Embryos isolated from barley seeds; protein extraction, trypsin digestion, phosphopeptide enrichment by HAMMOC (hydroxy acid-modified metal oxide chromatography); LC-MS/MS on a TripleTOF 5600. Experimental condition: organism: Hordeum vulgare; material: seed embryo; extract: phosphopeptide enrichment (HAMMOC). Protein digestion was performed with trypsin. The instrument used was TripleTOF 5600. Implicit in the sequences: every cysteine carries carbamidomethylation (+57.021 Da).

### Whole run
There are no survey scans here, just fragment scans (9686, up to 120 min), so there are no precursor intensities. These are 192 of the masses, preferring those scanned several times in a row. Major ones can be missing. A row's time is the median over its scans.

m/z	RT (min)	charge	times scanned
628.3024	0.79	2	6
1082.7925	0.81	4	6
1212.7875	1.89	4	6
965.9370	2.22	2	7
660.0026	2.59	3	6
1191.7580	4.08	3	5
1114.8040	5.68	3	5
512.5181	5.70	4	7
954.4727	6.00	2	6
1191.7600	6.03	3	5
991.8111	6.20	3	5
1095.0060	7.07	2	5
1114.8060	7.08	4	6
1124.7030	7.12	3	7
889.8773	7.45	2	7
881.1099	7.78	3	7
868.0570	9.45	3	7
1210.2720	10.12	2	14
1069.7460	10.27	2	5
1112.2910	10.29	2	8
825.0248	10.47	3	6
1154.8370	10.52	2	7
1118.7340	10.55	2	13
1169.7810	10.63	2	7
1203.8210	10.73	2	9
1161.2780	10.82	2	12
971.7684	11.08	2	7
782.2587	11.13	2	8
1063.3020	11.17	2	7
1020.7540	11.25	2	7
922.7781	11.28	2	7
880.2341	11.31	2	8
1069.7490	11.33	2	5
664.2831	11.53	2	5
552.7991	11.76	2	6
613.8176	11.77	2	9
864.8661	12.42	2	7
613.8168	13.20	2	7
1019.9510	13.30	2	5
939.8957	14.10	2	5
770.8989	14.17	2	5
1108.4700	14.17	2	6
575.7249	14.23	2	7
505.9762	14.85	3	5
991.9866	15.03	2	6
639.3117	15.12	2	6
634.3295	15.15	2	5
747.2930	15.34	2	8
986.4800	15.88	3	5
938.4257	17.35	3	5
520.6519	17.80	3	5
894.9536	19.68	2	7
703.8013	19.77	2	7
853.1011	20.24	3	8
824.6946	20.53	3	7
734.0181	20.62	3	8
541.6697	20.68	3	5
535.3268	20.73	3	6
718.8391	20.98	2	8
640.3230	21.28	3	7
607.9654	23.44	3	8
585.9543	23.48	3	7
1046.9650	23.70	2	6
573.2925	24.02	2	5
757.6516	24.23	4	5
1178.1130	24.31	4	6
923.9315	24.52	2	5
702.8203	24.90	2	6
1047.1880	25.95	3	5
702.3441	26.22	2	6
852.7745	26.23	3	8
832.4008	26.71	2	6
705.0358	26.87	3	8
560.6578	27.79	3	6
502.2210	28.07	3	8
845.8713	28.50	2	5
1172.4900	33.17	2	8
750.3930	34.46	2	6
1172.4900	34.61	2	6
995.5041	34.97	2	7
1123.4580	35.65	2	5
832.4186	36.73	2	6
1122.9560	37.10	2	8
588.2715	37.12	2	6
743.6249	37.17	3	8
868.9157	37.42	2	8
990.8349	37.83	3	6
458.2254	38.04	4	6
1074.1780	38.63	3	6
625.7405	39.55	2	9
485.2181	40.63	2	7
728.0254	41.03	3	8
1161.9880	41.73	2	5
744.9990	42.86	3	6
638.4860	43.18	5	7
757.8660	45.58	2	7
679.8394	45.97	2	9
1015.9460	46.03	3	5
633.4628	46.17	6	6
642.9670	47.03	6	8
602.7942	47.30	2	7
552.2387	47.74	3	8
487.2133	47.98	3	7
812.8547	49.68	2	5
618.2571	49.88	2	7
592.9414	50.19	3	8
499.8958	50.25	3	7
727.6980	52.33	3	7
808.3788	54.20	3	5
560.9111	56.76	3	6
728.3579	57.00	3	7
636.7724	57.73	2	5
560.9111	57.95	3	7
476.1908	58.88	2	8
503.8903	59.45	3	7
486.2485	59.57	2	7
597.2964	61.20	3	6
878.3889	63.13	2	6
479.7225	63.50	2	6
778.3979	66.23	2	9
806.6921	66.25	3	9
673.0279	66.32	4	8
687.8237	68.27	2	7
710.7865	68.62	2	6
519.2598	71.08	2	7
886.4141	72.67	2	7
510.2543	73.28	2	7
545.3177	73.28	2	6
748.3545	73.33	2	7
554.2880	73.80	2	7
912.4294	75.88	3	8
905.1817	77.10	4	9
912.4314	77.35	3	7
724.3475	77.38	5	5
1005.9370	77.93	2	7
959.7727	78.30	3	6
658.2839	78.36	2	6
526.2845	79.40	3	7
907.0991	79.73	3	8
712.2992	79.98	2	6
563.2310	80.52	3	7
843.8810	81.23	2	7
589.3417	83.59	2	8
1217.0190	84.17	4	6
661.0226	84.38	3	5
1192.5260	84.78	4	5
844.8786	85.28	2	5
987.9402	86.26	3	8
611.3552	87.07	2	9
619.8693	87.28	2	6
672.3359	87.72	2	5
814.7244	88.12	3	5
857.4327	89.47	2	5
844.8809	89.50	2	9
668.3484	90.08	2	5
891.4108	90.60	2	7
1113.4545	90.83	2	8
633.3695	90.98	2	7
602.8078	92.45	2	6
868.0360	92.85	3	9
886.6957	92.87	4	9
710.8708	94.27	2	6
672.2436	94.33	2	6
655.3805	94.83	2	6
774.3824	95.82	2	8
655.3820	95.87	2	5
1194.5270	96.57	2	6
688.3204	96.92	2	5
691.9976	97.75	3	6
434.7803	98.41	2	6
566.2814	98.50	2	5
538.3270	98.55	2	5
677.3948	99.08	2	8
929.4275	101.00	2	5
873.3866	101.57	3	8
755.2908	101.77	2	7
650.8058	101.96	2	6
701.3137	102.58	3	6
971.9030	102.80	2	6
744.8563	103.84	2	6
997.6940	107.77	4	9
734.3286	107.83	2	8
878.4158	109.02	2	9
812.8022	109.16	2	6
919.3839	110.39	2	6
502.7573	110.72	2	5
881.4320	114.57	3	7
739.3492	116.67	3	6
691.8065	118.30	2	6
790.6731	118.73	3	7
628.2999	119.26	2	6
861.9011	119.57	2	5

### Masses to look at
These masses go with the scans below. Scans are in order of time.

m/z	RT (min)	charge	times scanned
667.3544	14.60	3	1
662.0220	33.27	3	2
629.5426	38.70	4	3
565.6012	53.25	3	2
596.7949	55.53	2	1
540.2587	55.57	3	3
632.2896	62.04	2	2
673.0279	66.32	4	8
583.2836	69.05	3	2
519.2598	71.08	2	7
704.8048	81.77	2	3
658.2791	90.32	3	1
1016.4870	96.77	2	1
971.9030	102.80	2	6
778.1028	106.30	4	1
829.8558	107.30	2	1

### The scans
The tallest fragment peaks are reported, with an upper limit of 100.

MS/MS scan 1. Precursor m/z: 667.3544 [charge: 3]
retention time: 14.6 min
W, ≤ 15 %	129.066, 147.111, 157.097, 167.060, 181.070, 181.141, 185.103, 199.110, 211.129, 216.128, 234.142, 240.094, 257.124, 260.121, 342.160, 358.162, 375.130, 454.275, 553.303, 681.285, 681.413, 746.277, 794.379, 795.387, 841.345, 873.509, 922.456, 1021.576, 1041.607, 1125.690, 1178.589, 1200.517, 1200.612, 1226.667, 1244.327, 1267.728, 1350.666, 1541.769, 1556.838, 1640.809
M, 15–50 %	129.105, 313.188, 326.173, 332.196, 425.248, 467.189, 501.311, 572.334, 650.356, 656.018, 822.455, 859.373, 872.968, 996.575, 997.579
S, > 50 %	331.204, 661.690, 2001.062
Possible sequences: {"QQTSGM(ox)GGIKPDLVAGIPSK": 0.90}
Assignments: y(1) 147.111, y(3)-H2O^2 157.097, y(2) 234.142, b(2)-NH3 240.094, b(2) 257.124, y(3)-H2O 313.188, y(5) 501.311, y(6) 572.334, p-NH3^3 661.690, b(8)-NH3 746.277, b(9)-NH3 859.373, y(10) 996.575

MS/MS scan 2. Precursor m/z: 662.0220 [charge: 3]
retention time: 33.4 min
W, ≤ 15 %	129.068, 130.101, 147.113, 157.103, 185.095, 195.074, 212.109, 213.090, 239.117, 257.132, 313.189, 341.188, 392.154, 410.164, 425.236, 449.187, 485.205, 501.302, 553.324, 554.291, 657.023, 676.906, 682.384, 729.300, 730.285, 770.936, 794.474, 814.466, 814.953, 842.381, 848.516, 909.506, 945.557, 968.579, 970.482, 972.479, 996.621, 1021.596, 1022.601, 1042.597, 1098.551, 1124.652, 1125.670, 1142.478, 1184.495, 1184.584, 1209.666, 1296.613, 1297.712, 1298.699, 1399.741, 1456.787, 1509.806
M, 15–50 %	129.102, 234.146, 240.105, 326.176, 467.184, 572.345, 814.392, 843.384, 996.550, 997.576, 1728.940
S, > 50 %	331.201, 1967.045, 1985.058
Compared with scan 1, this peptide measures about 16.00 Da lighter. The peaks in common include that scan's y(1), y(2), y(5) and y(6).
Possible sequences: {"QQTSGMGGIKPDLVAGIPSK": 0.90}
Assignments: y(1)-H2O 129.102, y(1) 147.113, y(2) 234.146, b(2)-H2O 239.117, y(3)-H2O 313.189, int(PDL) 326.176, y(3) 331.201, b(5)-NH3 485.205, y(5) 501.302, y(6) 572.345, b(8)-H2O 729.300, b(8)-NH3 730.285, b(9)-H2O 842.381, b(10)-H2O 970.482, y(11) 1124.652, b(13)-NH3 1296.613

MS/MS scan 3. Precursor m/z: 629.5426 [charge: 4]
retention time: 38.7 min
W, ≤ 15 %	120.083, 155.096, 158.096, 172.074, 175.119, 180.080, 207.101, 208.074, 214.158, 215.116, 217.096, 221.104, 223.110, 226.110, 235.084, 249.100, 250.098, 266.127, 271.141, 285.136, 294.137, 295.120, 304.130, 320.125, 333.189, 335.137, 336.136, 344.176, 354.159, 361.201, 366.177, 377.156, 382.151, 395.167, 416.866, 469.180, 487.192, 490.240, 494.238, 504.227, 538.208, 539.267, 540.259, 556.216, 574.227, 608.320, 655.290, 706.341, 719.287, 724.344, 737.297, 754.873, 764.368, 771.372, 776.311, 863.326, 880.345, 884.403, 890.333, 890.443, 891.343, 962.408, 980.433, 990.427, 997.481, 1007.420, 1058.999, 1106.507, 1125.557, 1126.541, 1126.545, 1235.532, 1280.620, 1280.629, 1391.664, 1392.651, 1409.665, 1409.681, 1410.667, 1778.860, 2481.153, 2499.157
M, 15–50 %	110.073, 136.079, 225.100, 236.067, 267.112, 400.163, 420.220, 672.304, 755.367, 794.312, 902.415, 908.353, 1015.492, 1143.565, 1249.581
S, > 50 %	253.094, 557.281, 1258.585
Possible sequences: {"DHFSSYGNVVEHQIMVDHSTGR": 0.99}
Assignments: H immonium 110.073, F immonium 120.083, int(GN) 172.074, y(1) 175.119, y(2)-NH3 215.116, a(2) 225.100, b(2)-H2O 235.084, int(EH-H2O) 249.100, b(2) 253.094, int(HQ) 266.127, int(EH) 267.112, int(GNV) 271.141, int(HF) 285.136, y(3) 333.189, int(YGN) 335.137, int(VEH) 366.177, int(EHQ-H2O) 377.156, b(3)-H2O 382.151, int(EHQ) 395.167, b(3) 400.163, y(4) 420.220, b(4)-H2O 469.180, b(4) 487.192, int(VEHQ) 494.238, y(5)-H2O 539.267, y(5)-NH3 540.259, b(5)-H2O 556.216, y(5) 557.281, b(5) 574.227, y(6)-NH3 655.290, y(6) 672.304, b(6)-H2O 719.287, b(6) 737.297, y(13)^2 754.873, y(7) 771.372, b(7)-H2O 776.311, b(7) 794.312, y(8)-H2O 884.403, b(8)-H2O 890.333, y(8) 902.415, b(8) 908.353, y(9)-H2O 997.481, b(9) 1007.420, y(9) 1015.492, b(10) 1106.507, y(10)-H2O 1125.557, y(10)-NH3 1126.541, y(10) 1143.565, b(11) 1235.532, y(11) 1280.620, y(12)-H2O 1391.664, y(12)-NH3 1392.651, y(12) 1409.665, y(12) 13C 1410.667, y(16) 1778.860

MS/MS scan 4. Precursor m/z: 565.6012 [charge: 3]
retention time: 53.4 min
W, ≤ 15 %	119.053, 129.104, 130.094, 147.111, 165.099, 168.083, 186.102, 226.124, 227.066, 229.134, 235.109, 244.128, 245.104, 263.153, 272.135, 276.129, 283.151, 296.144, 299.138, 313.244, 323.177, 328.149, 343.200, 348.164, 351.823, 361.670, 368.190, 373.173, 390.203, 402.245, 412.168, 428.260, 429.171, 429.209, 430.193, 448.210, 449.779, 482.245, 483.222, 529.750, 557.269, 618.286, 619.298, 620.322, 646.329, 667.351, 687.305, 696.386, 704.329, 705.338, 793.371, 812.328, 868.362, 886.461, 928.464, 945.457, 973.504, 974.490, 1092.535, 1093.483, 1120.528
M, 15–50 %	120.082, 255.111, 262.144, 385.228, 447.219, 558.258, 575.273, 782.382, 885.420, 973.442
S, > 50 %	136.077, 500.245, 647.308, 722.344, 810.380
Possible sequences: {"DRLDFYYFQGQDK": 0.99}
Assignments: F immonium 120.082, Y immonium 136.077, y(1) 147.111, y(2)-H2O 244.128, b(2)-NH3 255.111, y(2) 262.144, b(2) 272.135, b(3)-NH3 368.190, y(3)-NH3 373.173, y(3) 390.203, int(QGQD) 429.171, y(4)-H2O 429.209, y(4)-NH3 430.193, y(4) 447.219, b(4)-H2O 482.245, b(4)-NH3 483.222, b(4) 500.245, y(5)-H2O 557.269, y(5)-NH3 558.258, y(5) 575.273, b(5) 647.308, y(6)-H2O 704.329, y(6) 722.344, a(6) 782.382, b(6) 810.380, y(7) 885.420, b(7) 973.442, b(8) 1120.528

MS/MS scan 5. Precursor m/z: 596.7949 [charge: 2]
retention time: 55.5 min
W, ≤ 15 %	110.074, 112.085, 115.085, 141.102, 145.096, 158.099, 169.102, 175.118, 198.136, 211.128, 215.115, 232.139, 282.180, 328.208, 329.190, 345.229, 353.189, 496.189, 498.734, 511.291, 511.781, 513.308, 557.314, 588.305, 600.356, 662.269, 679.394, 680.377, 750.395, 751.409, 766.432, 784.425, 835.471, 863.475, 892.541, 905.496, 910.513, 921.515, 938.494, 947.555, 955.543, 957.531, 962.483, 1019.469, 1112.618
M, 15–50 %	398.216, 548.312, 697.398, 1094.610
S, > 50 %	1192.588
Possible sequences: {"TARS(ph)PSPALGR": 0.95}
Assignments: R-NH3 immonium 112.085, a(2) 145.096, y(1) 175.118, y(2)-NH3 215.115, y(2) 232.139, int(PAL) 282.180, b(3) 329.190, y(3) 345.229, b(4)-H3PO4 398.216, b(4) 496.189, y(5) 513.308, y(6) 600.356, b(6)-H2O 662.269, y(7)-H2O 679.394, y(7)-NH3 680.377, y(7) 697.398, b(8)-H3PO4 750.395, y(8)-H3PO4 766.432, b(9)-H3PO4 863.475

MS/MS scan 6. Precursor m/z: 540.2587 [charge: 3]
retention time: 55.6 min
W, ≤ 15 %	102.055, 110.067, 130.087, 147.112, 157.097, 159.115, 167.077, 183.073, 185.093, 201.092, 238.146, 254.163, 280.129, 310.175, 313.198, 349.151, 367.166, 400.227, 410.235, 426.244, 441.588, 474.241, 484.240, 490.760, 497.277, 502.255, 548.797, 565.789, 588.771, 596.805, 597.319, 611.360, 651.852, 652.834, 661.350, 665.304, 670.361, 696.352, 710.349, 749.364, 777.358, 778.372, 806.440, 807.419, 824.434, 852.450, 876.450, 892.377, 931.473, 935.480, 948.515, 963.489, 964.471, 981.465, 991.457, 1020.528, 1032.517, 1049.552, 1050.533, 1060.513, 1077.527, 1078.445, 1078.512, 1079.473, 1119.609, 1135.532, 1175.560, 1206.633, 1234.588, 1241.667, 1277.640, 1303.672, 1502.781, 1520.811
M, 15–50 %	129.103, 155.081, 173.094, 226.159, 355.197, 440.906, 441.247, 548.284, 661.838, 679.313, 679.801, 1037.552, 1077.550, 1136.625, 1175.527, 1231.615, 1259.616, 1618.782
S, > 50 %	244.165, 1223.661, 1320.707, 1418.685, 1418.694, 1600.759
Possible sequences: {"EAPSVGRPRS(ph)EEPK": 0.99}
Assignments: a(1) 102.055, y(1)-H2O 129.103, y(1)-NH3 130.087, y(1) 147.112, a(2) 173.094, b(2)-H2O 183.073, y(2) 244.165, b(3)-H2O 280.129, int(VGR) 313.198, y(3)-H2O 355.197, b(4)-H2O 367.166, b(5) 484.240, y(8)-H3PO4^2 490.760, y(4) 502.255, b(12)-NH3^2 679.801, y(7)-H3PO4 824.434, y(9)-H3PO4 1037.552, y(8)-H2O 1060.513, y(8) 1078.512, y(9) 1135.532, y(10)-H3PO4 1136.625, y(11)-H3PO4 1223.661, y(10) 1234.588, b(12)-H3PO4 1277.640, y(12)-H3PO4 1320.707, y(12) 1418.685

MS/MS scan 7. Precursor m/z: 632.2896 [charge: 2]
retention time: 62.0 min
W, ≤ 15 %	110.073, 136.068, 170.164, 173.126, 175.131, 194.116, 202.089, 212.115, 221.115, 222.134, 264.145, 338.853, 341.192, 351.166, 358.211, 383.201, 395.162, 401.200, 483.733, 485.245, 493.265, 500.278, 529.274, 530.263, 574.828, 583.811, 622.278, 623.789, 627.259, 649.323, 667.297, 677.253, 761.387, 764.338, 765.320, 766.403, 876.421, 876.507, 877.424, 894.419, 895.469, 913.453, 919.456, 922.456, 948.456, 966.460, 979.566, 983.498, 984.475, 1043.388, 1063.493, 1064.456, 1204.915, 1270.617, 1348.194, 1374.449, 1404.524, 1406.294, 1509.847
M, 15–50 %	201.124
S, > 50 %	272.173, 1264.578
Possible sequences: {"SLAEVHSTS(ph)PR": 0.95}
Assignments: H immonium 110.073, a(2) 173.126, b(2) 201.124, y(2) 272.173, y(3)-H3PO4 341.192, y(7)-H3PO4^2 383.201, b(4) 401.200, b(5) 500.278, y(5)-H3PO4 529.274, p-NH3^2 623.789, y(5) 627.259, b(9)-H3PO4 894.419

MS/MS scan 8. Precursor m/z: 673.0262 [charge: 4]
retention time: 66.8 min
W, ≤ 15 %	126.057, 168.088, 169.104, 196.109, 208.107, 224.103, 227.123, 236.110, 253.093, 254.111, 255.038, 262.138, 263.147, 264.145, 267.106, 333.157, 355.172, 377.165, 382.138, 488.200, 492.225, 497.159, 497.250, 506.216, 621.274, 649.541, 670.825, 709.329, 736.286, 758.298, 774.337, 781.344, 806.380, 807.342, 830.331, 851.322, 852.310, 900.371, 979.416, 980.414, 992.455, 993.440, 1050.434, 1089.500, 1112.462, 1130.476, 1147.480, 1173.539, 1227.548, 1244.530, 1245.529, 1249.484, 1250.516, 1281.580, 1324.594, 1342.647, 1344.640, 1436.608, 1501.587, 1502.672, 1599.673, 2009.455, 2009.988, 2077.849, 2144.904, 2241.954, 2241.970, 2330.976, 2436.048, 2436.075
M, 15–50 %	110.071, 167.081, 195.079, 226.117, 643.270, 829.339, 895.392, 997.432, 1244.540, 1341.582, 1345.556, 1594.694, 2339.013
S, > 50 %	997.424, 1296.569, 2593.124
Possible sequences: {"SS(ph)PPPPQDRPDADHDPAADHEDDK": 0.85, "S(ph)SPPPPQDRPDADHDPAADHEDDK": 0.15}
The doubt is over which residue is modified.
Assignments for the leading candidate: H immonium 110.071, b(3)-H3PO4 254.111, b(2) 255.038, y(2) 262.138, y(3) 377.165, int(DHE) 382.138, y(4)-H2O 488.200, int(PQDR) 497.250, y(4) 506.216, y(5) 643.270, int(PQDRPD) 709.329, y(6) 758.298, y(7) 829.339, y(8) 900.371, y(9)-H2O 979.416, y(9)-NH3 980.414, y(9) 997.424, y(10) 1112.462, y(11) 1249.484, b(15)-H3PO4 1594.694

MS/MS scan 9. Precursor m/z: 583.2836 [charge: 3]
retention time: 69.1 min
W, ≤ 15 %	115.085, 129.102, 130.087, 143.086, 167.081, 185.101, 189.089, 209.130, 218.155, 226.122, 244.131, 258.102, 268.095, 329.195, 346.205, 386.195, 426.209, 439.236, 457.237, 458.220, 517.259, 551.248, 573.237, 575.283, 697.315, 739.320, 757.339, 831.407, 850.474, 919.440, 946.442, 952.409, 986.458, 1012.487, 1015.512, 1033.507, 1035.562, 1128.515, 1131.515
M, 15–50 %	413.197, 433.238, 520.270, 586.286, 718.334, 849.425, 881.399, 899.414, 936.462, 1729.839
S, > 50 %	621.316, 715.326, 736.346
Possible sequences: {"AADKAEEPSLDTSSQAK": 0.99}
Assignments: a(2) 115.085, y(1)-H2O 129.102, y(1)-NH3 130.087, b(3) 258.102, y(3) 346.205, b(4) 386.195, int(PSLD) 413.197, y(4) 433.238, b(5) 457.237, int(KAEE) 458.220, y(10)^2 517.259, y(5) 520.270, b(6) 586.286, y(6) 621.316, b(7)-H2O 697.315, b(7) 715.326, y(7)-H2O 718.334, y(7) 736.346, b(15)-NH3^2 757.339, y(8)-H2O 831.407, y(8) 849.425, b(9)-H2O 881.399, b(9) 899.414, y(9)-NH3 919.440, y(9) 936.462, b(10) 1012.487, y(10)-H2O 1015.512, y(10) 1033.507

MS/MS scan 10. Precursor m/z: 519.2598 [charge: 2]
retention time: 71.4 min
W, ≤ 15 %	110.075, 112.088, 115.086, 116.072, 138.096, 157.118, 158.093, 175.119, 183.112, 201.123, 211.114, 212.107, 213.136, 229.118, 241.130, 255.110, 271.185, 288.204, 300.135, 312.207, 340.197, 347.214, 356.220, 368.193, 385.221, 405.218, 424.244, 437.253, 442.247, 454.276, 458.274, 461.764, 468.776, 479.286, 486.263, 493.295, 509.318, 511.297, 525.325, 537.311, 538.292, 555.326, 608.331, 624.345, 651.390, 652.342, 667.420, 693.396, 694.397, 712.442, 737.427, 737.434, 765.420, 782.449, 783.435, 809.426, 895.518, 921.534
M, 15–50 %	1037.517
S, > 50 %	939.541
Possible sequences: {"LDRTPS(ph)IR": 0.95}
Assignments: R-NH3 immonium 112.088, y(1)-NH3 158.093, y(1) 175.119, a(2) 201.123, b(2) 229.118, y(2) 288.204, y(6)-H3PO4^2 356.220, b(3)-NH3 368.193, b(3) 385.221, y(4)-H3PO4 454.276, a(4) 458.274, b(4) 486.263, y(5)-H3PO4 555.326, b(6)-H3PO4 652.342, b(7)-H3PO4 765.420, p 1037.517

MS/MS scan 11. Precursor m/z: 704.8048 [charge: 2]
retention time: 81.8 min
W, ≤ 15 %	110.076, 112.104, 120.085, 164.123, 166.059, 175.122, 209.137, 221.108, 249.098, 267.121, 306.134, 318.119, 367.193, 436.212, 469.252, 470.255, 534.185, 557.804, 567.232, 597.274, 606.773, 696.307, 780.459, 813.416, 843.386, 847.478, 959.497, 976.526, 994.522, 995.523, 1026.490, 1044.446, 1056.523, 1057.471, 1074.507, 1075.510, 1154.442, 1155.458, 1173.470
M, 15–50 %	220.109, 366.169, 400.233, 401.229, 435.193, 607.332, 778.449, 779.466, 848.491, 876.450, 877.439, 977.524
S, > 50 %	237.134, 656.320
Possible sequences: {"VHES(ph)PVLS(ph)PQR": 0.99}
Assignments: y(1) 175.122, a(2) 209.137, b(2) 237.134, y(3) 400.233, b(4)-H3PO4 435.193, y(4)-H3PO4 469.252, y(4) 567.232, p-NH3^2 696.307, y(7)-H3PO4 778.449, y(7) 876.450, y(9)-H3PO4 1074.507, y(9)-H2O 1154.442, y(9)-NH3 1155.458

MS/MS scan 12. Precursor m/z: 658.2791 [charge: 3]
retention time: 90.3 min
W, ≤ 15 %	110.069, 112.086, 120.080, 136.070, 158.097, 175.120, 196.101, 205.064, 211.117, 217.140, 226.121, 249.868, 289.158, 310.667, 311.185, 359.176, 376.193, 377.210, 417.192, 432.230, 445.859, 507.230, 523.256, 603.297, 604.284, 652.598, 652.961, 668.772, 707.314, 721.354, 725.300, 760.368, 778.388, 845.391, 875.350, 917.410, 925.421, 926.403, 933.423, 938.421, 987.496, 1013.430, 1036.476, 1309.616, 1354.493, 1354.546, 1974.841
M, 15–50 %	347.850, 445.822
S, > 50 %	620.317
Possible sequences: {"VGS(ph)PTHTNSSM(ox)GTPFSNR": 0.70, "VGSPTHTNS(ph)SM(ox)GTPFSNR": 0.10, "VGSPTHTNSS(ph)M(ox)GTPFSNR": 0.05, "VGSPTHT(ph)NSSM(ox)GTPFSNR": 0.05}
The doubt is over which residue is modified.
Assignments for the leading candidate: H immonium 110.069, R-NH3 immonium 112.086, F immonium 120.080, y(1) 175.120, int(M(ox)G) 205.064, b(3)-H3PO4 226.121, y(2) 289.158, y(5)^2 310.667, y(3) 376.193, y(4) 523.256, y(5)-NH3 603.297, y(5) 620.317, p-NH3^3 652.598, y(6) 721.354, y(7)-H2O 760.368, y(7) 778.388, y(8) 925.421

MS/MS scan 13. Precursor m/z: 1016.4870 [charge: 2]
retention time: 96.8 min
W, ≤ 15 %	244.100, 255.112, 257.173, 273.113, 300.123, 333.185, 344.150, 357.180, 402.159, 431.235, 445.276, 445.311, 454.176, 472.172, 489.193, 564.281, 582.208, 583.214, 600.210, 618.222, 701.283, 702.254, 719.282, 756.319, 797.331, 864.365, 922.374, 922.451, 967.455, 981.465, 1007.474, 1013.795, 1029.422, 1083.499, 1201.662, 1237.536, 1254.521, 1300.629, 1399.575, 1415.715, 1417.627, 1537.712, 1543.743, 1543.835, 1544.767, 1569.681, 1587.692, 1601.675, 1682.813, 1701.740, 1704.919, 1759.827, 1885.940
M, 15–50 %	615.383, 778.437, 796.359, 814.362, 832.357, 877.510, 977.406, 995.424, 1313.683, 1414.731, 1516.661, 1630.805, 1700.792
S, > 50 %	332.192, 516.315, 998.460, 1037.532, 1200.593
Possible sequences: {"GTNESETLYCVYVAIGQK": 0.99}
Assignments: b(3)-H2O 255.112, b(3) 273.113, y(3) 332.192, b(4) 402.159, y(4) 445.276, b(5)-NH3 472.172, b(5) 489.193, y(5) 516.315, y(6) 615.383, b(6) 618.222, b(7)-H2O 701.283, b(7)-NH3 702.254, b(7) 719.282, y(7) 778.437, b(8)-H2O 814.362, b(8) 832.357, y(8) 877.510, b(9)-H2O 977.406, b(9) 995.424, p-H2O^2 1007.474, y(9) 1037.532, y(10) 1200.593, b(11) 1254.521, y(11) 1313.683, b(12)-H2O 1399.575, y(12) 1414.731, b(13) 1516.661, b(14)-H2O 1569.681, b(14) 1587.692, y(14) 1630.805, b(15) 1700.792, y(15) 1759.827

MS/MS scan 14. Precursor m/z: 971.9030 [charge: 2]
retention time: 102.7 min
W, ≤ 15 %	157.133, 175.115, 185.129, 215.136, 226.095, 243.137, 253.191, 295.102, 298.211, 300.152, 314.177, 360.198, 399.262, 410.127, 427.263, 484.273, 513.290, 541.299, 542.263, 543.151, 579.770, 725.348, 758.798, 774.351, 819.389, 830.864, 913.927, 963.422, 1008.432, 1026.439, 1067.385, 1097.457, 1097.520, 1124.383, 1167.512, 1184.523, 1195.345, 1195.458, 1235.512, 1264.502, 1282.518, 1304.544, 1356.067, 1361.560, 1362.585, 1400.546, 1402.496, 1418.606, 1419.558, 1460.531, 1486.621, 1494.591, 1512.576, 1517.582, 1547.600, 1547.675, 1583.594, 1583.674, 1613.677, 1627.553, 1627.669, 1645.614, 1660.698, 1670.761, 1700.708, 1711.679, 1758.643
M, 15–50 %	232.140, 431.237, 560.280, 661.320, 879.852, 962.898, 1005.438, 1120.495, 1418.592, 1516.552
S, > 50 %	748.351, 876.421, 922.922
Possible sequences: {"AILEGGS(ph)DDEGASTEAQGR": 0.95}
Assignments: a(2) 157.133, b(2) 185.129, y(2) 232.140, b(3) 298.211, y(3) 360.198, a(4) 399.262, b(4) 427.263, y(4) 431.237, b(5) 484.273, b(6) 541.299, y(5)-H2O 542.263, y(5) 560.280, y(6) 661.320, b(8)-H3PO4 725.348, y(7) 748.351, y(8) 819.389, y(17)-H3PO4^2 830.864, y(9) 876.421, y(17)^2 879.852, p-H3PO4^2 922.922, p-H2O^2 962.898, b(11)-H3PO4 1026.439, b(10) 1067.385, b(12)-H3PO4 1097.457, y(11) 1120.495, b(13)-H3PO4 1184.523, b(12) 1195.458, y(12) 1235.512, y(13)-H3PO4 1304.544, y(14)-H3PO4 1361.560, y(13) 1402.496, y(15)-H3PO4 1418.592, b(15)-H2O 1494.591, b(15) 1512.576, y(15) 1516.552, y(16)-H3PO4 1547.600, b(16) 1583.594, b(17)-H3PO4 1613.677, y(16) 1645.614, y(17)-H3PO4 1660.698, b(17) 1711.679

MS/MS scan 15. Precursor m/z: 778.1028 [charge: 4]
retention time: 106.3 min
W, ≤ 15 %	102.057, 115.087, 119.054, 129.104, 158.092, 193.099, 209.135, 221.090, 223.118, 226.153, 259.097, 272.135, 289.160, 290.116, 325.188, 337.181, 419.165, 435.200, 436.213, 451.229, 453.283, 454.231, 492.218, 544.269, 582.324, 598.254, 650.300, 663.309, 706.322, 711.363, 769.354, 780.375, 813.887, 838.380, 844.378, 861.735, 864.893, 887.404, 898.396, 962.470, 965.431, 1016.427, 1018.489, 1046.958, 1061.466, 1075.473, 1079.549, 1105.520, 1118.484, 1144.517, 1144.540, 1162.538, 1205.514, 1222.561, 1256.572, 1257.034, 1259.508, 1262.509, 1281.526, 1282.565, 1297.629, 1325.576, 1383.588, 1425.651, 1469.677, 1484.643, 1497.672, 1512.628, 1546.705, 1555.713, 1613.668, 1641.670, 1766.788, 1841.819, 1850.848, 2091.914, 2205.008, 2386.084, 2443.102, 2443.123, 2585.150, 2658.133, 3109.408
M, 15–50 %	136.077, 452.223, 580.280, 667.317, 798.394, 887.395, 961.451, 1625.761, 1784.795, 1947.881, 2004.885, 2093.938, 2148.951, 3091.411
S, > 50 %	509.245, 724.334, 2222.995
Possible sequences: {"KPQVEESYGSGYGSRPQGGEEYGSAGYGGR": 0.99}
Assignments: E immonium 102.057, Y immonium 136.077, y(1)-NH3 158.092, b(2) 226.153, y(3)-NH3 272.135, y(3) 289.160, int(PQV) 325.188, b(3)-NH3 337.181, y(4)-NH3 435.200, y(4) 452.223, b(4) 453.283, int(PQVE) 454.231, y(5)-NH3 492.218, y(5) 509.245, y(6) 580.280, b(5) 582.324, y(7)-NH3 650.300, b(12)^2 663.309, y(7) 667.317, y(8)-H2O 706.322, b(6) 711.363, y(8) 724.334, b(7)-H2O 780.375, b(7) 798.394, y(9) 887.404, b(8) 961.451, y(19)-H2O^2 965.431, y(10) 1016.427, b(9) 1018.489, b(10) 1105.520, b(11)-H2O 1144.517, b(11) 1162.538, b(24)-H2O^2 1256.572, b(24)-NH3^2 1257.034, y(13) 1259.508, b(12) 1325.576, b(14) 1469.677, y(15) 1484.643, b(15) 1625.761, y(18)-H2O 1766.788, y(18) 1784.795, b(17) 1850.848, y(19) 1947.881, y(20) 2004.885, y(21) 2091.914, b(20) 2093.938, y(22) 2148.951, b(21)-H2O 2205.008, b(21) 2222.995, b(22) 2386.084, b(23) 2443.102, b(26) 2658.133

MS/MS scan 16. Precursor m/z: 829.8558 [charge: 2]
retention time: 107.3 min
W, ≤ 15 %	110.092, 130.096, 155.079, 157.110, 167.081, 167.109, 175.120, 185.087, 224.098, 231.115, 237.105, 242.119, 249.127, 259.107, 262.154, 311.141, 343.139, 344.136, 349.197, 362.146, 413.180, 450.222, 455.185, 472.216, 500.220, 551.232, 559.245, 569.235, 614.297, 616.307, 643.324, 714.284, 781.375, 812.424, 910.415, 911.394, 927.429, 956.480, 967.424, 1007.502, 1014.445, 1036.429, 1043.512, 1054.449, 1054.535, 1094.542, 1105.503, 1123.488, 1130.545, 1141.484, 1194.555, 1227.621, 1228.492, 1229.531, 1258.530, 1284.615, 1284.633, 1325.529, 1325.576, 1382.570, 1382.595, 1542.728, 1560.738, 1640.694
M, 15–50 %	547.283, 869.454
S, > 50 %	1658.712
Possible sequences: {"EFGPSSSGPVS(ph)PTSSR": 0.99}
Assignments: y(1) 175.120, a(2) 249.127, b(2)-H2O 259.107, y(2) 262.154, b(4)-H2O 413.180, y(4) 450.222, b(5)-H2O 500.220, y(5) 547.283, y(13)-H3PO4^2 614.297, y(6)-H3PO4 616.307, y(6) 714.284, y(8)-H3PO4 812.424, y(9)-H3PO4 869.454, y(8) 910.415, b(10)-H2O 927.429, y(10)-H3PO4 956.480, y(9) 967.424, b(11)-H3PO4 1014.445, y(10)-H2O 1036.429, y(11)-H3PO4 1043.512, y(10) 1054.449, y(11)-H2O 1123.488, y(12)-H3PO4 1130.545, y(11) 1141.484, y(13)-H3PO4 1227.621, y(14)-H3PO4 1284.615, y(13) 1325.576, y(14) 1382.595, p 1658.712

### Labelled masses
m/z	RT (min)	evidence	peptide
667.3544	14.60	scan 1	QQTSGM(ox)GGIKPDLVAGIPSK
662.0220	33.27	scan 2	QQTSGMGGIKPDLVAGIPSK
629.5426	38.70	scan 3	DHFSSYGNVVEHQIMVDHSTGR
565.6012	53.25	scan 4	DRLDFYYFQGQDK
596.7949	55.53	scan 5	TARS(ph)PSPALGR
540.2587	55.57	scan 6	EAPSVGRPRS(ph)EEPK
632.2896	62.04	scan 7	SLAEVHSTS(ph)PR
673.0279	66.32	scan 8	SS(ph)PPPPQDRPDADHDPAADHEDDK (site uncertain)
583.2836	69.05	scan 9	AADKAEEPSLDTSSQAK
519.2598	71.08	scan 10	LDRTPS(ph)IR
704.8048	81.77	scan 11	VHES(ph)PVLS(ph)PQR
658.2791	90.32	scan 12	VGS(ph)PTHTNSSM(ox)GTPFSNR (site uncertain)
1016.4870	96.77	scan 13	GTNESETLYCVYVAIGQK
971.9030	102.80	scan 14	AILEGGS(ph)DDEGASTEAQGR
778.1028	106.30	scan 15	KPQVEESYGSGYGSRPQGGEEYGSAGYGGR
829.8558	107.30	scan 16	EFGPSSSGPVS(ph)PTSSR